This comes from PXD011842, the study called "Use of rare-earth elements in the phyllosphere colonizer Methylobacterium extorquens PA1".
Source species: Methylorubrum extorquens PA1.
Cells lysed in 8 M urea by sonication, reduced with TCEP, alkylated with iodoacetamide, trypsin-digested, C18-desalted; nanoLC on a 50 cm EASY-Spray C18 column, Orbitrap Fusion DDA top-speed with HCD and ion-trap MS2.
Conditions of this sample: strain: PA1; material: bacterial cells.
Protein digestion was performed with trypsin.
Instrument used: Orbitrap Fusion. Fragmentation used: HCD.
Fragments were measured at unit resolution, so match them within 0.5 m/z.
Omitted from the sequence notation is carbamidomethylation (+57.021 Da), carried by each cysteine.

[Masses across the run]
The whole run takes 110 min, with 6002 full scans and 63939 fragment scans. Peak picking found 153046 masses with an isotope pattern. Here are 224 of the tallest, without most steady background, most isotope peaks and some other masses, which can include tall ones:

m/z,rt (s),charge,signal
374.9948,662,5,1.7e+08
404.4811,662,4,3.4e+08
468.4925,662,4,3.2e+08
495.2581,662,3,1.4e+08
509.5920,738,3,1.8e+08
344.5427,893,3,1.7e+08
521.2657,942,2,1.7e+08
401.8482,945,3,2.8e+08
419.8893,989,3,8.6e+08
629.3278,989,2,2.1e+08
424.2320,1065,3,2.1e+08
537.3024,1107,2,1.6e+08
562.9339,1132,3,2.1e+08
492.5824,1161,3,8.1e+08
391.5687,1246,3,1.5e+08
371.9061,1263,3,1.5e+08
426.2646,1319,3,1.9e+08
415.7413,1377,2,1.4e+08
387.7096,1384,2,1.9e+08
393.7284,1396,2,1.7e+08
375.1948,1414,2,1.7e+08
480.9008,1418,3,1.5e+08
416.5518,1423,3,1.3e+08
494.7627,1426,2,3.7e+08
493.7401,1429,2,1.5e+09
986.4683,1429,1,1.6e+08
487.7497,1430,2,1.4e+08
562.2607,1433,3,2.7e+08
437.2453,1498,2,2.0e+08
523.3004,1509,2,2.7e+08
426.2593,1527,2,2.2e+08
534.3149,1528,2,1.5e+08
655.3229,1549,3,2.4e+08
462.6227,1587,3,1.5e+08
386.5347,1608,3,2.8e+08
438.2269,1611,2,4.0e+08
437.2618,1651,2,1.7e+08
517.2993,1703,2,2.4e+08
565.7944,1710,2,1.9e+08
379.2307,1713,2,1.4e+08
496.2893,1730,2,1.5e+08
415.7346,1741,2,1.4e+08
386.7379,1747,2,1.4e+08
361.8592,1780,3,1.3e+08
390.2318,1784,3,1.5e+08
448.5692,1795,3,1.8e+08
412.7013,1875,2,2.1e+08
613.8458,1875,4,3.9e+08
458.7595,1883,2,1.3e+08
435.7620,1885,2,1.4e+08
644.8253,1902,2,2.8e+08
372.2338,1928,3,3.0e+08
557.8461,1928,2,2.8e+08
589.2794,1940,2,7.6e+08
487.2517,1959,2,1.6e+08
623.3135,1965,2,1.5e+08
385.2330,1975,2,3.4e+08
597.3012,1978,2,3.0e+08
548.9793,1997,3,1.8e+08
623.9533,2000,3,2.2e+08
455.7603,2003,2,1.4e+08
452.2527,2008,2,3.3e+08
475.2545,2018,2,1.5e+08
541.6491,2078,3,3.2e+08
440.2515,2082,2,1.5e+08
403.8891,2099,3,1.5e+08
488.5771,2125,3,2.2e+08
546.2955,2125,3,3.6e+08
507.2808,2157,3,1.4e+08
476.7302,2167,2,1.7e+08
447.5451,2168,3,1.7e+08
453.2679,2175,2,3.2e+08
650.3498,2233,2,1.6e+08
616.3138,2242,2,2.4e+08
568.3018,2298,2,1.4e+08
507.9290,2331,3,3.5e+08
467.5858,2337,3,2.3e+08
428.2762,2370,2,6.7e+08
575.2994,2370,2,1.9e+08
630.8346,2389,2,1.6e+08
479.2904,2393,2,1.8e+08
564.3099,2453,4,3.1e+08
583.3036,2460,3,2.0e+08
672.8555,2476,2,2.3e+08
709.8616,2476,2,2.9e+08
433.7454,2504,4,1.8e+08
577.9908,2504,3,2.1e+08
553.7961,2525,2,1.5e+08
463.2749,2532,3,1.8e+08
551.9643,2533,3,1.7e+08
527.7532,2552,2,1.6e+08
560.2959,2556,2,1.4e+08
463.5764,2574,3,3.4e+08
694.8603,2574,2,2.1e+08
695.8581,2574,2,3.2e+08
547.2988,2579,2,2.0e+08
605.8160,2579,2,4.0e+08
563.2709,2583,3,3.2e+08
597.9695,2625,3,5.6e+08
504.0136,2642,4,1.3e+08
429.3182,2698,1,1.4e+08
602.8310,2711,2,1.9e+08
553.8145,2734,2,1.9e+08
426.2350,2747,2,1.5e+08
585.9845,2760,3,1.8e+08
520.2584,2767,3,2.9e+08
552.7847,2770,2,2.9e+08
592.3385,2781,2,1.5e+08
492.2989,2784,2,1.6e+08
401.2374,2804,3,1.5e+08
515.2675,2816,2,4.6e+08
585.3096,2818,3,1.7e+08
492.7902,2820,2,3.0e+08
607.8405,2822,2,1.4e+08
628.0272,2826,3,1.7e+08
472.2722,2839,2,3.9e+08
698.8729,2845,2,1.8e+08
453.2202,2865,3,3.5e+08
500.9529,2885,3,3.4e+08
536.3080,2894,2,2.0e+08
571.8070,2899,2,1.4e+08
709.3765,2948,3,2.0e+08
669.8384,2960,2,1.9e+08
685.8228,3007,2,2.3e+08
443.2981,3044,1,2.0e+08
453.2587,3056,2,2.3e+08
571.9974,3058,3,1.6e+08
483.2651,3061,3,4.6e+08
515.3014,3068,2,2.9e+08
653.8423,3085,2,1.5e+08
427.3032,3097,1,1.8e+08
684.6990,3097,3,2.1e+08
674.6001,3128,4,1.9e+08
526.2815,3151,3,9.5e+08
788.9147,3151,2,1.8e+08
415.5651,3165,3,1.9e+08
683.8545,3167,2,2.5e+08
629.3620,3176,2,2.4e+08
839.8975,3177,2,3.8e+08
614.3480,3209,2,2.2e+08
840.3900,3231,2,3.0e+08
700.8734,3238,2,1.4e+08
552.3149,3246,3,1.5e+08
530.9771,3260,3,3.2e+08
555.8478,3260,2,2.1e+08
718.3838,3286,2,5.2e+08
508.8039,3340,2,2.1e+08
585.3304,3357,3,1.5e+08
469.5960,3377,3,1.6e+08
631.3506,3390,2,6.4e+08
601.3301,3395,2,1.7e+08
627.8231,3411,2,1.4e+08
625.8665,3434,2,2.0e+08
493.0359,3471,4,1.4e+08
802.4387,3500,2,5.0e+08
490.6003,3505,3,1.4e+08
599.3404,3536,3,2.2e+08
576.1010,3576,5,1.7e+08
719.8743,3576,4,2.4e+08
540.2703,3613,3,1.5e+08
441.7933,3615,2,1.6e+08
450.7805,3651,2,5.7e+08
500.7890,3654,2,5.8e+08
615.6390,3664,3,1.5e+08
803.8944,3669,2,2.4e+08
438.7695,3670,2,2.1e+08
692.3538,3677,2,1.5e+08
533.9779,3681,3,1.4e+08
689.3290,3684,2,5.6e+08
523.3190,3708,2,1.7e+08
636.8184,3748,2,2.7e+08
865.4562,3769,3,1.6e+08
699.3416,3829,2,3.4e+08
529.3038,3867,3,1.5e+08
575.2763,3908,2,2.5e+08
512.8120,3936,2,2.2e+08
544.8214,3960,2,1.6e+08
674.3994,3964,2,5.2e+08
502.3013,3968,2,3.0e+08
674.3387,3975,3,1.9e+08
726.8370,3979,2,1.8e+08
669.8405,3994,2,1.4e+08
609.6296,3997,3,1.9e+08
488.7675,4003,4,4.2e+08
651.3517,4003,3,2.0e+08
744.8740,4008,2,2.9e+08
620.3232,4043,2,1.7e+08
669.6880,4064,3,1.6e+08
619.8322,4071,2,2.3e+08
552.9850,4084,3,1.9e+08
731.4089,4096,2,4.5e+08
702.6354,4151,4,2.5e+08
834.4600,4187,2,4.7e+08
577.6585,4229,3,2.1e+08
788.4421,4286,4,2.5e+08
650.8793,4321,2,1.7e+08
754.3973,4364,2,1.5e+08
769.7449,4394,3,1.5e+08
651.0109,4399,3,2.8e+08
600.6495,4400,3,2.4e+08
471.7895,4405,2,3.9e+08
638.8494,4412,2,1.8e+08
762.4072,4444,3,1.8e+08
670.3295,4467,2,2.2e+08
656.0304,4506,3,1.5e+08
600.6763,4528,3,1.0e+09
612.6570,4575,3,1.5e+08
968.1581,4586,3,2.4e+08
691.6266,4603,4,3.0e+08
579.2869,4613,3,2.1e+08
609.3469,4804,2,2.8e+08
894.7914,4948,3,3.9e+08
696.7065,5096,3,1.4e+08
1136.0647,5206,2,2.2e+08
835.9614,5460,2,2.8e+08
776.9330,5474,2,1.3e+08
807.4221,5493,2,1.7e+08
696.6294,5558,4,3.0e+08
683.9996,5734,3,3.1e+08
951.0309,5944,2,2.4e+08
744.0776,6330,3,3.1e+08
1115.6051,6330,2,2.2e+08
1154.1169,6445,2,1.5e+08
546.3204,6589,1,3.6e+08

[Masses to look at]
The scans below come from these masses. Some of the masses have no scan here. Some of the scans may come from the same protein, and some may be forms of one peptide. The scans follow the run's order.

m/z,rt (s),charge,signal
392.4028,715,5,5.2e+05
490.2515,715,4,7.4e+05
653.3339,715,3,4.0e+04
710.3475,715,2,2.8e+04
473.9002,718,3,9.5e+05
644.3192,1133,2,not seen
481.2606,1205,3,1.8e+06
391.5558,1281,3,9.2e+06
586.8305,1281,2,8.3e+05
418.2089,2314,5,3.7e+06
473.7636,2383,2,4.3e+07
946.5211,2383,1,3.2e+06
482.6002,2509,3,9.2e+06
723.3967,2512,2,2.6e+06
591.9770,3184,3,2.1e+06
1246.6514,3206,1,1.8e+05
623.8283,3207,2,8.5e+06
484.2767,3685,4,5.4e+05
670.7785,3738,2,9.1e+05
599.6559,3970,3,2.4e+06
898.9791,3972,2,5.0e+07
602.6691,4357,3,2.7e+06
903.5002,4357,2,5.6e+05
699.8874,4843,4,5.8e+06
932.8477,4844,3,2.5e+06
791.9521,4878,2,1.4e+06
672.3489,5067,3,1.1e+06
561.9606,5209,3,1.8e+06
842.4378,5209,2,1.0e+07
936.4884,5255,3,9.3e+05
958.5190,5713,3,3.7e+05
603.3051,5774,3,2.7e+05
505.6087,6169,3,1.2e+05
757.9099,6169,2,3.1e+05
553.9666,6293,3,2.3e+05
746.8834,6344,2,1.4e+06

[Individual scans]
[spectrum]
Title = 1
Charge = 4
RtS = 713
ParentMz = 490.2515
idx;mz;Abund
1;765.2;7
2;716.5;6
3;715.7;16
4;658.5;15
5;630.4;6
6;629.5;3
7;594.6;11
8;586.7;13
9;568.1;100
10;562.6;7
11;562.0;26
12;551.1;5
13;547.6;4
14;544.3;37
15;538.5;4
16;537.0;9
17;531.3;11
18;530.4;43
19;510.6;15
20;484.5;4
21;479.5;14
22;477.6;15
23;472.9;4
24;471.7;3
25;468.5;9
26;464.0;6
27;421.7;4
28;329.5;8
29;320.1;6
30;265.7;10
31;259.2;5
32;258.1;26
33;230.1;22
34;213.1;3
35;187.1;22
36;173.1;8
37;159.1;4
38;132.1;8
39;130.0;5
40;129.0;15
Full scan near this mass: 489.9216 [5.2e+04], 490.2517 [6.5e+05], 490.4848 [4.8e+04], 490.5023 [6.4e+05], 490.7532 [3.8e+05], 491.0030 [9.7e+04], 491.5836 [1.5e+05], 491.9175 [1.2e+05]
Matches:
* AWATVNKDDGGGKKPGGSGR	firm
Peaks accounted for: 159.1 immonium W; 230.1 a2+; 258.1 b2+; 320.1 y11+++; 477.6 y15+++; 479.5 y11++; 510.6 y16+++; 530.4 y6+; 531.3 y6+ isotope; 537.0 y12++; 544.3 y17+++; 568.1 y18+++; 586.7 b12++; 594.6 y13++; 658.5 y7+ or y14++; 715.7 y15++; 765.2 y16++

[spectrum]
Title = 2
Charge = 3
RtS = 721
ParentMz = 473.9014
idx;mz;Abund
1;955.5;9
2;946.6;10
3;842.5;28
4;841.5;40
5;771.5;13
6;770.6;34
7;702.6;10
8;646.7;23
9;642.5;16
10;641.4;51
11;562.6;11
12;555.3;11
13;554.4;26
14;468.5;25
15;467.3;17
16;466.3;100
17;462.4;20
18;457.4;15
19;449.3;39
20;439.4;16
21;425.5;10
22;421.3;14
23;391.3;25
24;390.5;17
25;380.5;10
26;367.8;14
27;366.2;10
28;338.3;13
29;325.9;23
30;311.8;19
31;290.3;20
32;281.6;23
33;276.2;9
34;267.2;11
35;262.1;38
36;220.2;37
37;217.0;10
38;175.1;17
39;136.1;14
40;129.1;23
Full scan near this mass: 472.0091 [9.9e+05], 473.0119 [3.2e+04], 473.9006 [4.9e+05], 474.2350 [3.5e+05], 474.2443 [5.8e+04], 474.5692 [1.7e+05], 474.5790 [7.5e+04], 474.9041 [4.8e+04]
Matches:
* KAEHIAESYESR	firm
Peaks accounted for: 136.1 immonium Y; 175.1 y1+; 262.1 y2+; 290.3 b5++; 325.9 b6++; 390.5 b7++; 391.3 y3+; 421.3 y7++; 449.3 b4-NH3+; 466.3 b4+; 467.3 b4+ isotope; 554.4 y4+; 555.3 y4+ isotope; 641.4 y5+; 642.5 y5+ isotope; 646.7 y11++; 770.6 y6+; 771.5 y6+ isotope; 841.5 y7+; 842.5 y7+ isotope

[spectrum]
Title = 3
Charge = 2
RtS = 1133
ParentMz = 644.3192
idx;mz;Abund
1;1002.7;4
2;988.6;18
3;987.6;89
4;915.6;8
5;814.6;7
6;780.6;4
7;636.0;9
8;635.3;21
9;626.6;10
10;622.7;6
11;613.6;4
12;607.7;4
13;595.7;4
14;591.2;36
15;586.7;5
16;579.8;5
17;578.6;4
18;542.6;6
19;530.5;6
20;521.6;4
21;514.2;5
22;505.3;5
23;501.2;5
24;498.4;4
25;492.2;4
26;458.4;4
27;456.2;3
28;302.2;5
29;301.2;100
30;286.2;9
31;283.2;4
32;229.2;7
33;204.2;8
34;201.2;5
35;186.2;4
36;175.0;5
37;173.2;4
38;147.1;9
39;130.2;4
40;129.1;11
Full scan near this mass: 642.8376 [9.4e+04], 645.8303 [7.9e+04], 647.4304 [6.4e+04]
Matches: no confident match

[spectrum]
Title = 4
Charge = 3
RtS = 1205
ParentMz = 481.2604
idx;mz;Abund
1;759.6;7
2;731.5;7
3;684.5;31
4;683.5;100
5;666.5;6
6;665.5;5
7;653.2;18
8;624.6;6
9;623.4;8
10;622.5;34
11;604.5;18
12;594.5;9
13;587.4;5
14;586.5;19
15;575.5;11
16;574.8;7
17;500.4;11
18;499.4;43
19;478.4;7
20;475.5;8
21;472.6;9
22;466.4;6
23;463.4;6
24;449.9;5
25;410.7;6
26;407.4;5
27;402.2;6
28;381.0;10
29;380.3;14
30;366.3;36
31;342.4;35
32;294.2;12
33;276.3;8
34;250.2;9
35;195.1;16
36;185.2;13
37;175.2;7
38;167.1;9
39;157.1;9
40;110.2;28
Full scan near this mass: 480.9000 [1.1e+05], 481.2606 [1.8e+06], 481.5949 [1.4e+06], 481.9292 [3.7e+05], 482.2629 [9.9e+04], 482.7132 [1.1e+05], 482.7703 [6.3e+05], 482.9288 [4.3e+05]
Matches:
* HGVIASGHPSPLNR	firm
Peaks accounted for: 110.2 immonium H; 175.2 y1+; 195.1 b2+; 250.2 y4++; 276.3 b3-H2O+; 294.2 b3+; 342.4 y6++; 380.3 b8++; 407.4 b4+; 463.4 b10-H2O++; 472.6 b10++; 475.5 precursor-H2O+++; 478.4 b5+; 499.4 y4+; 500.4 y4+ isotope; 574.8 y11++; 586.5 y5+; 587.4 y5+ isotope; 604.5 b7-H2O+; 622.5 b7+; 623.4 b7+ isotope; 653.2 y13++; 665.5 y6-H2O+; 666.5 y6-NH3+; 683.5 y6+; 684.5 y6+ isotope; 759.6 b8+

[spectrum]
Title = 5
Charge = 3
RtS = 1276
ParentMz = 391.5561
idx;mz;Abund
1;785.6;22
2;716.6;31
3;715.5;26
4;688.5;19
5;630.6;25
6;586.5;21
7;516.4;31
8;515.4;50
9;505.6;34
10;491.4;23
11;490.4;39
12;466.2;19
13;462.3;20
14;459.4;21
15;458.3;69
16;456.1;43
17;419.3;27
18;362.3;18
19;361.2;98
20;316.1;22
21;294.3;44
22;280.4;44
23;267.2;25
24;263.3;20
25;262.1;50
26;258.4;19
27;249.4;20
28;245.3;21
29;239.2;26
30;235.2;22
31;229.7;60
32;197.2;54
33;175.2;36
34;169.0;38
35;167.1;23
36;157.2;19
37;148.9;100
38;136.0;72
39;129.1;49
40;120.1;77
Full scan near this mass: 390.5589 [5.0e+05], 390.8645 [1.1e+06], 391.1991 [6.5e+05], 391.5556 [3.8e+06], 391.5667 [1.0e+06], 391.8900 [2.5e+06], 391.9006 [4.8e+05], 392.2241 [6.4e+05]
Matches:
* YVRAPAGPVSR	firm
Peaks accounted for: 136.0 immonium Y; 157.2 y1-H2O+; 175.2 y1+; 229.7 y4++; 235.2 a2+; 249.4 y5-H2O++; 258.4 y5++; 262.1 y2+; 361.2 y3+; 362.3 y3+ isotope; 419.3 b3+; 456.1 y9++; 458.3 y4+; 459.4 y4+ isotope; 462.3 a4+; 490.4 b4+; 505.6 y10++; 515.4 y5+; 586.5 y6+; 715.5 b7+

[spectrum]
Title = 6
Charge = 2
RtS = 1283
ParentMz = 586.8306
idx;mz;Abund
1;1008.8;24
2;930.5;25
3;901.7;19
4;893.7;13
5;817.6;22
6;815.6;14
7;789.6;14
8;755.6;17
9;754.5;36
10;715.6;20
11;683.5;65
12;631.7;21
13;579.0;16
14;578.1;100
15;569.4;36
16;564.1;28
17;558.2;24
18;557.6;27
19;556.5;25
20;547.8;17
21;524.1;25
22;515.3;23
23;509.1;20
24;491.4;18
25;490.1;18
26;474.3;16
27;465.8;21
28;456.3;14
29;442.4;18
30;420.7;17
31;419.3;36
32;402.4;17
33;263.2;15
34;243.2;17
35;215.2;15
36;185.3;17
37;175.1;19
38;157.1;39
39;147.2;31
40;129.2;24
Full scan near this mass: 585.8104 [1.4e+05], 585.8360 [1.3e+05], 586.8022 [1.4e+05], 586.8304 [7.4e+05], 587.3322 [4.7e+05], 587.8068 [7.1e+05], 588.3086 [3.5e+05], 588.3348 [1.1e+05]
The same neutral mass as scan 5, in a different charge state and at about the same time. Recurring here: scan 5's b3+, b4+, b7+, y1+ and y5+.
Matches:
* YVRAPAGPVSR	firm
Peaks accounted for: 157.1 y1-H2O+; 175.1 y1+; 263.2 b2+; 402.4 b3-NH3+; 419.3 b3+; 490.1 b4+; 515.3 y5+; 569.4 b5-H2O+ or y6-NH3+; 578.1 precursor-H2O++; 683.5 y7+; 715.6 b7+; 754.5 y8+; 755.6 y8+ isotope; 893.7 b9-H2O+ or y9-NH3+

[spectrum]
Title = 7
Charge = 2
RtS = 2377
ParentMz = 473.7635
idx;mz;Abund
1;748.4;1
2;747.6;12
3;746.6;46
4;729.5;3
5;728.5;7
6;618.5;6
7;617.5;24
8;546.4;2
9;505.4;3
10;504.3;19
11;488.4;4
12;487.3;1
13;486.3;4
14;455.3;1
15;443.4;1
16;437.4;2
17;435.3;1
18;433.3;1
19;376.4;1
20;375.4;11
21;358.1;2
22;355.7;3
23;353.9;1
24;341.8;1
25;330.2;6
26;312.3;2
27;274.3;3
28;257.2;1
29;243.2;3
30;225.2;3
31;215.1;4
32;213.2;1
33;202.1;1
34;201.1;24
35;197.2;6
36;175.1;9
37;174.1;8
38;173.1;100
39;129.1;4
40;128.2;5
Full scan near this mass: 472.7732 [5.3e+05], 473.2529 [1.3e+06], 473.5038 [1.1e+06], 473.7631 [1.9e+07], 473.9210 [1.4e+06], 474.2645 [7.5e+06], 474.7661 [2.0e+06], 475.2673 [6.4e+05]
Matches:
* SIEIETVR	firm
Peaks accounted for: 173.1 a2+; 175.1 y1+; 201.1 b2+; 274.3 y2+; 330.2 b3+; 375.4 y3+; 376.4 y3+ isotope; 486.3 y4-H2O+; 504.3 y4+; 505.4 y4+ isotope; 617.5 y5+; 618.5 y5+ isotope; 728.5 y6-H2O+; 746.6 y6+; 747.6 y6+ isotope

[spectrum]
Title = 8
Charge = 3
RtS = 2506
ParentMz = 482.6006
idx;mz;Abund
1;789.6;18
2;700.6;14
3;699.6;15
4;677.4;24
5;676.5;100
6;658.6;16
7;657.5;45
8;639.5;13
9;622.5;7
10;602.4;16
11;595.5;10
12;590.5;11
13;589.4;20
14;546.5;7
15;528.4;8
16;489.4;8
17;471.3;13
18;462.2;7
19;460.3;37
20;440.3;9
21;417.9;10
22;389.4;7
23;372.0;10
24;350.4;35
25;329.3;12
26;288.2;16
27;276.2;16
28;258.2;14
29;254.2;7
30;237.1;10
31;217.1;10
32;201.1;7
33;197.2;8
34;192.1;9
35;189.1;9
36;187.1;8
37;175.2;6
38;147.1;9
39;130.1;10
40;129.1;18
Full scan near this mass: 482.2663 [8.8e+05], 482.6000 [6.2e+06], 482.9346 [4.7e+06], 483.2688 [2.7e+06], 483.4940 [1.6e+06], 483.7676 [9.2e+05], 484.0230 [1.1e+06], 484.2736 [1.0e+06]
Matches:
* AKATVGEISEALEK	firm
Peaks accounted for: 129.1 y1-H2O+; 147.1 y1+; 254.2 b3-NH3+; 258.2 y2-H2O+; 276.2 y2+; 329.3 b7++; 389.4 y3+; 460.3 y4+; 471.3 b5+; 528.4 b6+; 589.4 y5+; 657.5 b7+; 658.6 b7+ isotope; 676.5 y6+; 677.4 y6+ isotope; 789.6 y7+

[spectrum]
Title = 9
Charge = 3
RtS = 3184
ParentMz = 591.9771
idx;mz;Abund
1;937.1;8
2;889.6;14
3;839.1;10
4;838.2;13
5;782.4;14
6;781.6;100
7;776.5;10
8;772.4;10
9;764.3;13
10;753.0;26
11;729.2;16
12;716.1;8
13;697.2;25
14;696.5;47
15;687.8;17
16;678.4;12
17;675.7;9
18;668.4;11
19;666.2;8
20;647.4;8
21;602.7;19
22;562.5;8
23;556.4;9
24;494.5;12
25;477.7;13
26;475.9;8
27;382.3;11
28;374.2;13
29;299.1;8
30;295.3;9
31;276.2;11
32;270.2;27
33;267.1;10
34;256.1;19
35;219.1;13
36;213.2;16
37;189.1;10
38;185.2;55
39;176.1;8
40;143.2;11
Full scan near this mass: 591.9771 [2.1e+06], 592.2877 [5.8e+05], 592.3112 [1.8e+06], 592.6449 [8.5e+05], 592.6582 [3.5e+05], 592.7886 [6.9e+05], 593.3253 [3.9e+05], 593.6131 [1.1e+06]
Matches:
* VLGLGMSEEGANEIAKR	good
Peaks accounted for: 185.2 a2+; 213.2 b2+; 270.2 b3+; 374.2 y3+; 494.5 y9++; 602.7 y11++; 696.5 y13++; 753.0 y14++; 781.6 y15++; 838.2 y16++

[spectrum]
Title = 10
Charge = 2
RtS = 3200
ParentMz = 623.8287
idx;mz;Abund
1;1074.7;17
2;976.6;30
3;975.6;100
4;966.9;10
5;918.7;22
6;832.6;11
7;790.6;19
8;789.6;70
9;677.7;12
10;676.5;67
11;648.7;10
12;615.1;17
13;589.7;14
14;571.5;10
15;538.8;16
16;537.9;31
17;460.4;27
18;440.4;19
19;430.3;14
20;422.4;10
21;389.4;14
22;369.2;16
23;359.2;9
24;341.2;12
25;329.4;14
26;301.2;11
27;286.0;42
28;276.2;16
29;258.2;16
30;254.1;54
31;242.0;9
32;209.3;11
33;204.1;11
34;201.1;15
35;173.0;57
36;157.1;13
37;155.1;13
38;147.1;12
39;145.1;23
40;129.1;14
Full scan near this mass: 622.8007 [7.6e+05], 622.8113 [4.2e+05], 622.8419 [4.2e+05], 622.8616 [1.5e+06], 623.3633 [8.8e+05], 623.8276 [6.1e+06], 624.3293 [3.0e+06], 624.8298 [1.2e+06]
Compared with scan 8, the neutral mass is about 199.14 Da lighter. Recurring here: scan 8's y2+, y3+, y4+, y6+ and y7+. Shifted by that mass: that scan's b6+ to 329.4 (b4+ here).
Matches:
* ATVGEISEALEK	firm
Peaks accounted for: 145.1 a2+; 173.0 b2+; 258.2 y2-H2O+; 276.2 y2+; 329.4 b4+; 389.4 y3+; 430.3 a5+; 440.4 b5-H2O+; 460.4 y4+; 537.9 y10++; 571.5 b6+; 615.1 precursor-H2O++; 676.5 y6+; 677.7 y6+ isotope; 789.6 y7+; 790.6 y7+ isotope; 918.7 y8+; 975.6 y9+; 976.6 y9+ isotope; 1074.7 y10+

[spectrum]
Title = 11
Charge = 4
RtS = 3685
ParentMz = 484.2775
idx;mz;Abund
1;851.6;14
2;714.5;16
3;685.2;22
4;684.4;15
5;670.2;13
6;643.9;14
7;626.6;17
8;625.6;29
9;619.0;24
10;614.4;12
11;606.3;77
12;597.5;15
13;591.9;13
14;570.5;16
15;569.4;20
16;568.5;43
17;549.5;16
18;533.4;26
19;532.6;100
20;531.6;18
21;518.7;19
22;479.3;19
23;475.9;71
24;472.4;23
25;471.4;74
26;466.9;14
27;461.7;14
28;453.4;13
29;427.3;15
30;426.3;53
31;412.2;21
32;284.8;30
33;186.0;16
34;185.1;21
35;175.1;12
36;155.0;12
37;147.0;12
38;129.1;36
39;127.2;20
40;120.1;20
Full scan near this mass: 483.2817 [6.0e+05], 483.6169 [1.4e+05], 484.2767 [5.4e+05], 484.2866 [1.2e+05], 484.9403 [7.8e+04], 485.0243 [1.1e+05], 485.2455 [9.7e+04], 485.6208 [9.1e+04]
Matches:
* KTGQALDHVLFVGPPGLGK	firm
Peaks accounted for: 120.1 immonium F; 129.1 y1-H2O+; 284.8 y6++; 426.3 b8++; 453.4 y5-H2O+; 466.9 b9-H2O++; 471.4 y5+; 472.4 y5+ isotope; 475.9 b9++; 532.6 b10++; 568.5 y6+; 569.4 y6+ isotope; 606.3 b11++; 625.6 y7+; 684.4 b13++; 714.5 b7+; 851.6 b8+

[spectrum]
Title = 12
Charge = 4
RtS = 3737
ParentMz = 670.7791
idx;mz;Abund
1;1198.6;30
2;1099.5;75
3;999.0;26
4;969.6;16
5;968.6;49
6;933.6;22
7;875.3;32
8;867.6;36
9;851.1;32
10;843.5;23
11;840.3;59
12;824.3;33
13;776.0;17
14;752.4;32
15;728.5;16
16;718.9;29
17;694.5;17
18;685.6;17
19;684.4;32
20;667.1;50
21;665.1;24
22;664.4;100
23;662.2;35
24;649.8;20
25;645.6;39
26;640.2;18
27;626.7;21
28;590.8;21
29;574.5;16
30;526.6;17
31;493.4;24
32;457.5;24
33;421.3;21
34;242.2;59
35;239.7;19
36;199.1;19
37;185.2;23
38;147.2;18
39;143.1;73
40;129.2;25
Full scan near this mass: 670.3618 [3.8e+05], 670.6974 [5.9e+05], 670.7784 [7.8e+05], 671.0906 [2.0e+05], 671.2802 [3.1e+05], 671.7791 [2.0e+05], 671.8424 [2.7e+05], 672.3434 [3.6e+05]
Matches: no peptide assigned

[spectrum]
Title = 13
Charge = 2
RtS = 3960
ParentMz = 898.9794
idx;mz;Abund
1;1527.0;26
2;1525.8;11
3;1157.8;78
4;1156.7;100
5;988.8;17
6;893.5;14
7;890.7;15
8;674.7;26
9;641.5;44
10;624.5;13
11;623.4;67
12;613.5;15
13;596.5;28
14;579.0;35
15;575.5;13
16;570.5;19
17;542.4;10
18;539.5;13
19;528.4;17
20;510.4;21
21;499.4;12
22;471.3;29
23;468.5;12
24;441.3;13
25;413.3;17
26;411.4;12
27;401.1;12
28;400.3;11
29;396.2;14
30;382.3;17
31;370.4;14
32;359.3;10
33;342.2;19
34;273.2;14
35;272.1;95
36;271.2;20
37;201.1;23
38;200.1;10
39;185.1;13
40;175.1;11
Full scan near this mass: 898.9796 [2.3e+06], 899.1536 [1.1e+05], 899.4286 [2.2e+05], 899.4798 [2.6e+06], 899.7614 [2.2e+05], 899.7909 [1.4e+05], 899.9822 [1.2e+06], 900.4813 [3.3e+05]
Matches:
* AEAAGAGLPASAGVVTDIAR	firm
Peaks accounted for: 175.1 y1+; 201.1 b2+; 272.1 b3+; 342.2 y3-NH3+; 359.3 y3+; 382.3 b5-H2O+; 400.3 b5+; 471.3 b6+; 510.4 b7-H2O+; 528.4 b7+; 575.5 y5+; 579.0 y12++; 613.5 a8+; 623.4 b8-H2O+; 624.5 b8-H2O+ isotope; 641.5 b8+; 674.7 y6+; 988.8 y10+; 1156.7 y12+; 1157.8 y12+ isotope; 1525.8 y17+

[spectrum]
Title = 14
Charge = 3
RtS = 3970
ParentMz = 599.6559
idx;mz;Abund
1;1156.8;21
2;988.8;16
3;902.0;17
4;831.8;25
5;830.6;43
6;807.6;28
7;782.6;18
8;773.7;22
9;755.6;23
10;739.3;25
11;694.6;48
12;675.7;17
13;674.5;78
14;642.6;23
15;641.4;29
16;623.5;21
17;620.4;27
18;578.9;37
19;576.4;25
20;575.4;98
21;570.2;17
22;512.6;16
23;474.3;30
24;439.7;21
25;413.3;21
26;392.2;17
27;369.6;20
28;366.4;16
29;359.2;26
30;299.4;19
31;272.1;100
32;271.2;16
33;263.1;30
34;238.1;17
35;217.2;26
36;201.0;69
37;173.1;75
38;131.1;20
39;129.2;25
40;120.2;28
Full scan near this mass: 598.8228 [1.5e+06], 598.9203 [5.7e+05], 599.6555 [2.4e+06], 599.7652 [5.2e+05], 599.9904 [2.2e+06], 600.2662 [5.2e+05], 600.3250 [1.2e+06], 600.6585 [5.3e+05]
Same neutral mass as scan 13, in a different charge state and at about the same time. Shared peaks include that scan's b3+, b8+, y3+, y5+, y6+, y10+, y12+ and y12++.
Matches:
* AEAAGAGLPASAGVVTDIAR	firm
Peaks accounted for: 173.1 a2+; 201.0 b2+; 272.1 b3+; 359.2 y3+; 474.3 y4+; 575.4 y5+; 576.4 y5+ isotope; 578.9 y12++; 623.5 b8-H2O+; 641.4 b8+; 674.5 y6+; 675.7 y6+ isotope; 755.6 y7-H2O+; 773.7 y7+; 830.6 y8+; 831.8 y8+ isotope; 988.8 y10+; 1156.8 y12+

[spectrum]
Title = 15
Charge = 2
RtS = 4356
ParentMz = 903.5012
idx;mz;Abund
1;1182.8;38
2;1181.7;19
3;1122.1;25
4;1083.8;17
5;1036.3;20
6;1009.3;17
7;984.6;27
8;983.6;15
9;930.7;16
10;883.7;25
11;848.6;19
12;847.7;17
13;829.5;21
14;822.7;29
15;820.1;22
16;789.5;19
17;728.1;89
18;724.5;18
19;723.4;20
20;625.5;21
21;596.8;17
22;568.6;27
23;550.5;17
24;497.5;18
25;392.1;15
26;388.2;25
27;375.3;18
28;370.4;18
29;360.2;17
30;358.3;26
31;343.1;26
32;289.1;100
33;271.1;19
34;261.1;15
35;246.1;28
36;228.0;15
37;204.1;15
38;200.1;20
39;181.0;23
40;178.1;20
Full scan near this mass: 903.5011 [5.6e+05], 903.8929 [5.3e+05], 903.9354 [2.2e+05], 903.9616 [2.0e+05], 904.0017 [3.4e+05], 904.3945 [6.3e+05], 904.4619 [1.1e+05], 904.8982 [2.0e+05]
Compared with scan 11, this peptide measures about 128.09 Da lighter. The peaks in common include scan 11's y6+ and y7+. Moved by the same mass: scan 11's b8+ to 723.4 (b7+ here).
Matches:
* TGQALDHVLFVGPPGLGK	good
Peaks accounted for: 204.1 y2+; 358.3 b4+; 568.6 y6+; 625.5 y7+; 723.4 b7+; 724.5 y8+; 984.6 y10+; 1083.8 y11+; 1181.7 b11+

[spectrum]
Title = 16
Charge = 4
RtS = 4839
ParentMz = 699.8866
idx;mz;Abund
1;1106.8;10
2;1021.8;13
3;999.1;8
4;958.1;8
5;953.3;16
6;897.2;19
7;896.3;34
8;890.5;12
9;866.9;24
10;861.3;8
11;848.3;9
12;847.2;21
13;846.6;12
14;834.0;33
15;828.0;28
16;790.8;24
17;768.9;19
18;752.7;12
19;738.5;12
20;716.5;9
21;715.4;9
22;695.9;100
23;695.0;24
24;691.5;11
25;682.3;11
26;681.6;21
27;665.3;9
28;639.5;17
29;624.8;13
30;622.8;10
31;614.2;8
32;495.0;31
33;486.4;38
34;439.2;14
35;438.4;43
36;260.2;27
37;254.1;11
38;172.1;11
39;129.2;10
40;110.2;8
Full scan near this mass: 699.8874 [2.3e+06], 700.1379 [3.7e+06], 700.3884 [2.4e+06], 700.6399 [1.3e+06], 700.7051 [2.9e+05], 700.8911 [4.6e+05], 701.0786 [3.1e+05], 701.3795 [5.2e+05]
Matches:
* QAVENDVHIVGVSSLAAGHLTLVPELK	firm
Peaks accounted for: 110.2 immonium H; 129.2 y1-H2O+; 172.1 a2+; 260.2 y2+; 438.4 b8-H2O++; 486.4 y4+; 681.6 y13++; 752.7 y22+++; 768.9 y15++; 790.8 y23+++; 846.6 y17++ or b25+++; 866.9 y25+++; 890.5 y26+++; 896.3 y18++; 1106.8 y10+ or b22++

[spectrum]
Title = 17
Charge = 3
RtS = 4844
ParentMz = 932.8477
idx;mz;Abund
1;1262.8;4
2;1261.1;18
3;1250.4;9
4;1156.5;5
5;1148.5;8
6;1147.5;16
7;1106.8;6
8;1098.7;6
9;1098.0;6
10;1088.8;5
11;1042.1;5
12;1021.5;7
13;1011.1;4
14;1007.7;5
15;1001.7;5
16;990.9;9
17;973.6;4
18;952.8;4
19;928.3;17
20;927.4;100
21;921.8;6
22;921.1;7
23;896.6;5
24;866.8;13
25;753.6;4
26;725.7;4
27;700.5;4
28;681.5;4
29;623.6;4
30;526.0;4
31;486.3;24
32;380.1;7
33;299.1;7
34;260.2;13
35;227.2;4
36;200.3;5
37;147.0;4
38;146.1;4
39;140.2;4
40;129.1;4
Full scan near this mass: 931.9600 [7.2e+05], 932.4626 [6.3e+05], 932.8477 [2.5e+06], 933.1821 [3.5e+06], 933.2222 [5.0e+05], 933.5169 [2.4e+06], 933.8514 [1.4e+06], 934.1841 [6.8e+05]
Same neutral mass as scan 16, in a different charge state and at about the same time. Shared peaks include that scan's y2+, y4+ and y25+++.
Matches:
* QAVENDVHIVGVSSLAAGHLTLVPELK	good
Peaks accounted for: 129.1 y1-H2O+; 147.0 y1+; 200.3 b2+; 260.2 y2+; 299.1 b3+; 486.3 y4+; 866.8 y25+++; 952.8 y19++; 990.9 b20-H2O++; 1147.5 b23-H2O++ or b23-NH3++; 1261.1 b25-NH3++

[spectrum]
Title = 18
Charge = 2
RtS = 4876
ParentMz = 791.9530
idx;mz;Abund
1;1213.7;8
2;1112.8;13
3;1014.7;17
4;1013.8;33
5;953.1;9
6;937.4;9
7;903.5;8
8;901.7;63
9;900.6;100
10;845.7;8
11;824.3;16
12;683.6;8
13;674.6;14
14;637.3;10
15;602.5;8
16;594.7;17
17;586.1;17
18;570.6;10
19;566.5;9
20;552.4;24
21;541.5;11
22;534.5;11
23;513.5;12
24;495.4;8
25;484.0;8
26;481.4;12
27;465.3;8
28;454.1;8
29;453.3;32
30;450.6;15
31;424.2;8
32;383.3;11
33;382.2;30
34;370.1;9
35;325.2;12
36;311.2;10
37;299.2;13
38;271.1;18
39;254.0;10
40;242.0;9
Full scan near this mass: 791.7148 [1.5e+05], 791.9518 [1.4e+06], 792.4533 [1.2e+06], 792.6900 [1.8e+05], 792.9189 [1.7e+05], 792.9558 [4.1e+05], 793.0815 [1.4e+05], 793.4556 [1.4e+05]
Matches:
* VAAGATVLPEPAAIFR	good
Peaks accounted for: 299.2 b4+; 453.3 b6-H2O+; 552.4 b7-H2O+; 570.6 b7+; 674.6 y6+; 683.6 b8+; 900.6 y8+; 901.7 y8+ isotope; 1013.8 y9+; 1014.7 y9+ isotope; 1112.8 y10+; 1213.7 y11+

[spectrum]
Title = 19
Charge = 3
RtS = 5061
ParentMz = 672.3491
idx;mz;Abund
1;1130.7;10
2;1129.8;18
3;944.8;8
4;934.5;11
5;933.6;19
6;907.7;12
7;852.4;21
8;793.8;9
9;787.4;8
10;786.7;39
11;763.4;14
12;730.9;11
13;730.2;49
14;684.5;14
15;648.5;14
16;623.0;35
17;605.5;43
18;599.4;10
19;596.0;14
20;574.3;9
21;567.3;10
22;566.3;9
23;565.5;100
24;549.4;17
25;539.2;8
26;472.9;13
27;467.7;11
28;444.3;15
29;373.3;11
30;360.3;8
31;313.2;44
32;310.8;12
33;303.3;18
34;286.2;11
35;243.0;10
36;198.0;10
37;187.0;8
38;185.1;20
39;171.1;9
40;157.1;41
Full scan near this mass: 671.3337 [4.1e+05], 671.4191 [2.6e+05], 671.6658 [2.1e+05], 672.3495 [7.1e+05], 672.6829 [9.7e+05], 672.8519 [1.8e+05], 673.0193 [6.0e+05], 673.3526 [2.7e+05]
Matches:
* ALQMLDVDPVGLDVMDRK	firm
Peaks accounted for: 157.1 a2+; 185.1 b2+; 286.2 y2-NH3+; 303.3 y2+; 313.2 b3+; 444.3 b4+; 549.4 y4+; 565.5 y10++; 623.0 y11++; 648.5 y5+; 684.5 b13++; 730.2 y13++; 763.4 y6+; 786.7 y14++; 852.4 y15++; 933.6 y8+; 934.5 y8+ isotope; 1129.8 y10+; 1130.7 y10+ isotope

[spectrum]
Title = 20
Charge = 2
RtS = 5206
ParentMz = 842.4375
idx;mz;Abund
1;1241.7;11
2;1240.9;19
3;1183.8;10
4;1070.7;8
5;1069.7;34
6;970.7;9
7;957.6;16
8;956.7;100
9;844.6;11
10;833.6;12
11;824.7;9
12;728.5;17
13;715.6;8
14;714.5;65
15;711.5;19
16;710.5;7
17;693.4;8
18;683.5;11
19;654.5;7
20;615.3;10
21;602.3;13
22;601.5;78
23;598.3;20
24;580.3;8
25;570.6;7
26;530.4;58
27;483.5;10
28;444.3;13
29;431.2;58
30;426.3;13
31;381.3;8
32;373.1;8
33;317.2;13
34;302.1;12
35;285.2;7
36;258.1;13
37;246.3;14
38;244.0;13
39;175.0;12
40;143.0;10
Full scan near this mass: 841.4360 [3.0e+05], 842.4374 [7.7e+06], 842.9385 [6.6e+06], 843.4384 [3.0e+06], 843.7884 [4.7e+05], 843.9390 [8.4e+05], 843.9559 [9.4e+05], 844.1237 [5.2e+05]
Matches:
* AADGEGNLLELAVNAAR	firm
Peaks accounted for: 246.3 y2+; 258.1 b3+; 317.2 y3+; 426.3 b5-H2O+; 431.2 y4+; 444.3 b5+; 530.4 y5+; 598.3 b7-NH3+; 601.5 y6+; 602.3 y6+ isotope; 615.3 b7+; 710.5 b8-H2O+; 714.5 y7+; 715.6 y7+ isotope; 728.5 b8+; 833.6 precursor-H2O++; 956.7 y9+; 957.6 y9+ isotope; 970.7 b10+; 1069.7 y10+; 1070.7 y10+ isotope; 1183.8 y11+; 1240.9 y12+; 1241.7 y12+ isotope

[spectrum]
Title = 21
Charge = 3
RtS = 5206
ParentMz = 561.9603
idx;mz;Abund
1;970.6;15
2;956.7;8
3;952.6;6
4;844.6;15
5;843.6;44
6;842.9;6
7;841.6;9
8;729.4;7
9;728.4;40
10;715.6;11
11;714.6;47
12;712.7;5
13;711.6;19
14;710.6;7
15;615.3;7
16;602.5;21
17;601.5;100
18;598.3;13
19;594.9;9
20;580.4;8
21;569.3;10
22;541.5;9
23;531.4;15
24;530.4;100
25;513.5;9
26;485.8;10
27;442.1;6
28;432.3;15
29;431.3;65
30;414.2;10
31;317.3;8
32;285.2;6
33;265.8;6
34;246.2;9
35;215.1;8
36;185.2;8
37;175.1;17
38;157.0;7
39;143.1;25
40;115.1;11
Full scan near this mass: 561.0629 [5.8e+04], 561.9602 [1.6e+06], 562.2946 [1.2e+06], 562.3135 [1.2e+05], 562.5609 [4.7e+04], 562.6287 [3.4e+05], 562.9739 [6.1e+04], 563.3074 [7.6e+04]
The same neutral mass as scan 20, in a different charge state and at about the same time. The peaks in common include scan 20's b10+, y2+, y3+, y4+, y5+, y6+, y7+ and y9+.
Matches:
* AADGEGNLLELAVNAAR	firm
Peaks accounted for: 115.1 a2+; 143.1 b2+; 175.1 y1+; 246.2 y2+; 265.8 y5++; 317.3 y3+; 431.3 y4+; 432.3 y4+ isotope; 485.8 b10++; 530.4 y5+; 531.4 y5+ isotope; 598.3 b7-NH3+; 601.5 y6+; 602.5 y6+ isotope; 615.3 b7+; 714.6 y7+; 715.6 y7+ isotope; 728.4 b8+; 729.4 b8+ isotope; 841.6 b9+; 843.6 y8+; 844.6 y8+ isotope; 952.6 b10-H2O+; 956.7 y9+; 970.6 b10+

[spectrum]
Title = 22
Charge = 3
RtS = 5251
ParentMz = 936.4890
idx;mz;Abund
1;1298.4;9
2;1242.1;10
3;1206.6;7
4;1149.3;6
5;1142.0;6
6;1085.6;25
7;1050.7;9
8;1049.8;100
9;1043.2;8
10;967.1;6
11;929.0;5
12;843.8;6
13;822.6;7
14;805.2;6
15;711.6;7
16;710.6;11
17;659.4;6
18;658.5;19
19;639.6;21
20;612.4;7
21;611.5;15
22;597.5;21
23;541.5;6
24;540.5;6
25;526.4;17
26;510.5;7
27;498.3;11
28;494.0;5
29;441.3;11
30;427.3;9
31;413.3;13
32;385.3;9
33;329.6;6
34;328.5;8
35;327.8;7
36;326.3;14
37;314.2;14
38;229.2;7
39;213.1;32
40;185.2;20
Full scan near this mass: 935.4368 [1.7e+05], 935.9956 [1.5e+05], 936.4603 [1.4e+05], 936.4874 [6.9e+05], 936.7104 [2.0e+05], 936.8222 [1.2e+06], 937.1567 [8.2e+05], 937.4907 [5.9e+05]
Matches:
* VILAELAPEGEKPDLSTGDLTPWAER	good
Peaks accounted for: 185.2 a2+; 213.1 b2+; 326.3 b3+; 498.3 a5+; 526.4 b5+; 611.5 a6+; 639.6 b6+; 658.5 y5+; 659.4 y5+ isotope; 710.6 b7+; 711.6 b7+ isotope; 843.8 y15++; 1049.8 y19++; 1142.0 y21++; 1298.4 y24++

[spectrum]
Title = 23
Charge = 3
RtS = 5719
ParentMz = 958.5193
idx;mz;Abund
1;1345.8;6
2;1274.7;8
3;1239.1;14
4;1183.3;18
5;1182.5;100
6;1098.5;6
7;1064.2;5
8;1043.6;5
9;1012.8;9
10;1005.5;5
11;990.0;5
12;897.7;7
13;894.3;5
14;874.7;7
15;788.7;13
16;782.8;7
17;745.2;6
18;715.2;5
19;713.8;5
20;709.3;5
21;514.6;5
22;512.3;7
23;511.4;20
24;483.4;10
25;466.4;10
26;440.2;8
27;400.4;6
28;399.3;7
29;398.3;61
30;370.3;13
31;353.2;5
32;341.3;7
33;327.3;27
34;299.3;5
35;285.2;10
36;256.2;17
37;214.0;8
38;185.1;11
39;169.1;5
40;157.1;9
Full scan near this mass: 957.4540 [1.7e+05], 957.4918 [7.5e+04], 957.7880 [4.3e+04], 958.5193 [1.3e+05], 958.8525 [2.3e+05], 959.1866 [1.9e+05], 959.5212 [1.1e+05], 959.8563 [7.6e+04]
Matches:
* AIAAALPATAQTLLVDTYLTDREAASAR	good
Peaks accounted for: 157.1 a2+ or y1-H2O+; 185.1 b2+; 256.2 b3+; 327.3 b4+; 370.3 a5+; 398.3 b5+; 399.3 b5+ isotope; 483.4 a6+; 511.4 b6+; 512.3 b6+ isotope; 788.7 y22+++; 897.7 y16++; 1182.5 y22++; 1239.1 y23++; 1274.7 y24++

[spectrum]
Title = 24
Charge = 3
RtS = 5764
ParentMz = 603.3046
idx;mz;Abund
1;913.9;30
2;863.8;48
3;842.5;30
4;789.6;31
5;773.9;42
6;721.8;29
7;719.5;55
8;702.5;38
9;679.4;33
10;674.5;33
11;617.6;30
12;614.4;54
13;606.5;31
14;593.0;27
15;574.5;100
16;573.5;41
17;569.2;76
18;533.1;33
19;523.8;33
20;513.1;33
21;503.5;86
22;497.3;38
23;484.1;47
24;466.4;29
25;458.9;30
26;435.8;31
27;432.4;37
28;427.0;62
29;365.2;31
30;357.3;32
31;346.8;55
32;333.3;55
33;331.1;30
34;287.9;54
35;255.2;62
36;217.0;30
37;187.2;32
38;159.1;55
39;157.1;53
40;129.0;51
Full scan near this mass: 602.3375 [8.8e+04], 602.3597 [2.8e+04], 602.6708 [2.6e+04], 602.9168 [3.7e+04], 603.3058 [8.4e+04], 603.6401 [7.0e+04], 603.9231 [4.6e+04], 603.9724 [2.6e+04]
Matches:
* FGWSQLTDEAVAAVSAR	good
Peaks accounted for: 159.1 immonium W; 333.3 y3+; 432.4 y4+; 503.5 y5+; 533.1 b9++; 574.5 y6+; 593.0 y12-H2O++; 606.5 b5+; 719.5 b6+

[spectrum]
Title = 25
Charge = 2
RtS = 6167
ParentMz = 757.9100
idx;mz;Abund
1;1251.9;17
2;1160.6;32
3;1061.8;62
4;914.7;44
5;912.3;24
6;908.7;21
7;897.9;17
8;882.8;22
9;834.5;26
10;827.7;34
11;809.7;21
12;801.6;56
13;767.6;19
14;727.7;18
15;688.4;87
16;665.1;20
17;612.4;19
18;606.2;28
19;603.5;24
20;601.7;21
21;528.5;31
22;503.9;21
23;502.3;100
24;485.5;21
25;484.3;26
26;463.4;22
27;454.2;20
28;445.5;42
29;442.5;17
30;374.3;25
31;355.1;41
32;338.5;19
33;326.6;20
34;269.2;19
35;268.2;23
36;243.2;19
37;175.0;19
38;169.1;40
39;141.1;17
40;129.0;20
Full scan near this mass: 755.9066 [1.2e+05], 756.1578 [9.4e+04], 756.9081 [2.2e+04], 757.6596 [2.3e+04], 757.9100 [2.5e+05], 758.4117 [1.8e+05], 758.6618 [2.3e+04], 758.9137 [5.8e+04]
Matches:
* DAPAVFLLWGAQAR	firm
Peaks accounted for: 169.1 b2-H2O+; 355.1 b4+; 374.3 y3+; 445.5 y4+; 454.2 b5+; 484.3 y5-H2O+; 502.3 y5+; 665.1 y12++; 688.4 y6+; 801.6 y7+; 809.7 b8-H2O+; 827.7 b8+; 914.7 y8+; 1061.8 y9+; 1160.6 y10+; 1251.9 b12-H2O+

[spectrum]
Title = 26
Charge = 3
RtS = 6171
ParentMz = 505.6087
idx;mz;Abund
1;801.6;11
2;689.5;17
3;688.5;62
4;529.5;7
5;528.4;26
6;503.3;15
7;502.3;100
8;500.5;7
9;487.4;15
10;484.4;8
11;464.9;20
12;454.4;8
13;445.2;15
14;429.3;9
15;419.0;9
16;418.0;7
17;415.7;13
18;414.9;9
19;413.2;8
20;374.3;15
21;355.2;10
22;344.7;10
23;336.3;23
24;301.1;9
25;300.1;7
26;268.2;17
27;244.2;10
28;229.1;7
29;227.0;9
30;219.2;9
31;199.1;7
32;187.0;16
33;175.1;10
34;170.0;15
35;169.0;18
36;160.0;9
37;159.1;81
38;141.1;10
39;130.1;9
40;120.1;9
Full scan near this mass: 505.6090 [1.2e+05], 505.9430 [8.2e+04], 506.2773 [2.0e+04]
Same neutral mass as scan 25, in a different charge state and at about the same time. Recurring here: scan 25's b4+, b5+, y3+, y4+, y5+, y6+ and y7+.
Matches:
* DAPAVFLLWGAQAR	firm
Peaks accounted for: 120.1 immonium F; 159.1 immonium W; 169.0 b2-H2O+; 175.1 y1+; 187.0 b2+; 229.1 y2-NH3+; 344.7 y6++; 355.2 b4+; 374.3 y3+; 445.2 y4+; 454.4 b5+; 484.4 y5-H2O+; 502.3 y5+; 503.3 y5+ isotope; 688.5 y6+; 689.5 y6+ isotope; 801.6 y7+

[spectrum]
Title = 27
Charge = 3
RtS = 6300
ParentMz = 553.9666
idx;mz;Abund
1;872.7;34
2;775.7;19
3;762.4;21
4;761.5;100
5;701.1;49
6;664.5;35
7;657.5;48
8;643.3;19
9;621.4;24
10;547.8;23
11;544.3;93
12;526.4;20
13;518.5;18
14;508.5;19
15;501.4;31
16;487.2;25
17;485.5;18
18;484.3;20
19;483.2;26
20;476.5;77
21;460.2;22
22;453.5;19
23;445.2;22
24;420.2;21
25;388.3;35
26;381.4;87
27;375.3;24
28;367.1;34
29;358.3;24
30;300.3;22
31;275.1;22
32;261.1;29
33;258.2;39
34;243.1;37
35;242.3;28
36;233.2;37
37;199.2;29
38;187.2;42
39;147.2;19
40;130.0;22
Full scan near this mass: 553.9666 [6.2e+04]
Matches:
* DAIEDIIEPYLIQK	firm
Peaks accounted for: 147.2 y1+; 187.2 b2+; 275.1 y2+; 300.3 b3+; 381.4 y6++; 388.3 y3+; 501.4 y4+; 526.4 b5-H2O+; 544.3 b5+; 657.5 b6+; 664.5 y5+; 761.5 y6+; 762.4 y6+ isotope

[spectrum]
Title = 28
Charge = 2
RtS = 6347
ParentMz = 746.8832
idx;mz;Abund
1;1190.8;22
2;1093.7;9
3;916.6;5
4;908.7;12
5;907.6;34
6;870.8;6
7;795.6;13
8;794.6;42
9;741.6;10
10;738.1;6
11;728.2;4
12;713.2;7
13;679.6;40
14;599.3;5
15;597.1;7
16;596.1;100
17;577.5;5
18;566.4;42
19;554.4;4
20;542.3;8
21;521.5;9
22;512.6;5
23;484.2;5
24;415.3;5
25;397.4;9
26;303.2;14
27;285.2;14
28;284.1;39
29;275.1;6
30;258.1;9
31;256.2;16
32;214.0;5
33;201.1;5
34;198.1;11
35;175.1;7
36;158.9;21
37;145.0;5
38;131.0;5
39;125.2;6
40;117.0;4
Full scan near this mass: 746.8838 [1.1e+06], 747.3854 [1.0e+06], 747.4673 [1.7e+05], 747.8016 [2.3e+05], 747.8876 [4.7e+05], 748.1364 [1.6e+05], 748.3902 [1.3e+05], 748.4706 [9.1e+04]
Matches:
* ASGSPWLDLPFFR	firm
Peaks accounted for: 131.0 a2+; 175.1 y1+; 198.1 b3-H2O+; 303.2 b4+; 566.4 y4+; 596.1 y9++; 679.6 y5+; 738.1 precursor-H2O++; 794.6 y6+; 795.6 y6+ isotope; 907.6 y7+; 908.7 y7+ isotope; 1093.7 y8+; 1190.8 y9+

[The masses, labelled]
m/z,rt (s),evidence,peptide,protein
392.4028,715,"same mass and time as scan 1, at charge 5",AWATVNKDDGGGKKPGGSGR,Plasmid stabilization protein (A0AAX3WB41)
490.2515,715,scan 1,AWATVNKDDGGGKKPGGSGR,Plasmid stabilization protein (A0AAX3WB41)
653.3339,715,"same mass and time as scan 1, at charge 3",AWATVNKDDGGGKKPGGSGR,Plasmid stabilization protein (A0AAX3WB41)
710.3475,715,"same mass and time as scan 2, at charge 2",KAEHIAESYESR,Plasmid stabilization protein (A0AAX3WB41)
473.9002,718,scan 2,KAEHIAESYESR,Plasmid stabilization protein (A0AAX3WB41)
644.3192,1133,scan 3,unknown,-
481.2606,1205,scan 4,HGVIASGHPSPLNR,ung
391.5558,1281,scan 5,YVRAPAGPVSR,Uncharacterized protein (A0A1S1P2M6)
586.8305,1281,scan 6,YVRAPAGPVSR,Uncharacterized protein (A0A1S1P2M6)
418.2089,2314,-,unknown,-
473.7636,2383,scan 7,SIEIETVR,Uncharacterized protein (A0A1S1P2M6)
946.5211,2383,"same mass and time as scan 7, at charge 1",SIEIETVR,Uncharacterized protein (A0A1S1P2M6)
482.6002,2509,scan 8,AKATVGEISEALEK,Methylmalonyl-CoA mutase (Q84FZ1)
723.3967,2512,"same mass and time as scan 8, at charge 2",AKATVGEISEALEK,Methylmalonyl-CoA mutase (Q84FZ1)
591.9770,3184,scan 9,VLGLGMSEEGANEIAKR,ruvB
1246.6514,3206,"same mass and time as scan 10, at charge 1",ATVGEISEALEK,Methylmalonyl-CoA mutase (Q84FZ1)
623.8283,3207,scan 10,ATVGEISEALEK,Methylmalonyl-CoA mutase (Q84FZ1)
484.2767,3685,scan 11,KTGQALDHVLFVGPPGLGK,ruvB
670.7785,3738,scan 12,unknown,-
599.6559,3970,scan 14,AEAAGAGLPASAGVVTDIAR,Uncharacterized protein (A0A1S1P2M6)
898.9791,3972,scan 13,AEAAGAGLPASAGVVTDIAR,Uncharacterized protein (A0A1S1P2M6)
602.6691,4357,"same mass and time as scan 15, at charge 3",TGQALDHVLFVGPPGLGK,ruvB
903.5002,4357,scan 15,TGQALDHVLFVGPPGLGK,ruvB
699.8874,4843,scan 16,QAVENDVHIVGVSSLAAGHLTLVPELK,Methylmalonyl-CoA mutase (Q84FZ1)
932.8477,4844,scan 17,QAVENDVHIVGVSSLAAGHLTLVPELK,Methylmalonyl-CoA mutase (Q84FZ1)
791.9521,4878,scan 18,VAAGATVLPEPAAIFR,ung
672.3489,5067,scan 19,ALQMLDVDPVGLDVMDRK,ruvB
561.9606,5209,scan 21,AADGEGNLLELAVNAAR,Methylmalonyl-CoA mutase (Q84FZ1)
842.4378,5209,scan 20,AADGEGNLLELAVNAAR,Methylmalonyl-CoA mutase (Q84FZ1)
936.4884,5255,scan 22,VILAELAPEGEKPDLSTGDLTPWAER,ung
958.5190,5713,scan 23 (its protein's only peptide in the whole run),AIAAALPATAQTLLVDTYLTDREAASAR,Cupin domain-containing protein (A0AAX3WNI5) (rests on one peptide)
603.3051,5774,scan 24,FGWSQLTDEAVAAVSAR,ung
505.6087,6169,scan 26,DAPAVFLLWGAQAR,ung
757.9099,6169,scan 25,DAPAVFLLWGAQAR,ung
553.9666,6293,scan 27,DAIEDIIEPYLIQK,ruvB
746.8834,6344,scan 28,ASGSPWLDLPFFR,ung

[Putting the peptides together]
- Scans 1 and 2: 2 peptides of Plasmid stabilization protein (KEC54_17385, A0AAX3WB41, Methylorubrum extorquens). These scans cover residues 16-27 and 38-57 of its 105 residues.
- Scans 4, 18, 22, 24, 25, 26 and 28: 6 peptides of Uracil-DNA glycosylase (ung, A0AAX3WMC2, Methylorubrum extorquens). These scans cover residues 14-26, 41-56, 101-126, 148-178 and 189-202 of its 234 residues.
- Scans 5, 6, 7, 13 and 14: 3 peptides of Uncharacterized protein (BK022_07065, A0A1S1P2M6, Methylorubrum extorquens). These scans cover residues 7-45 of its 73 residues.
- Scans 8, 10, 16, 17, 20 and 21: 4 peptides of Methylmalonyl-CoA mutase (Q84FZ1, Methylorubrum extorquens). These scans cover residues 509-539 and 629-655 of its 721 residues.
- Scans 9, 11, 15, 19 and 27: 5 peptides of Holliday junction branch migration complex subunit RuvB (ruvB, A0A1S1P2T6, Methylorubrum extorquens). These scans cover residues 54-72, 203-219, 254-271 and 299-312 of its 356 residues.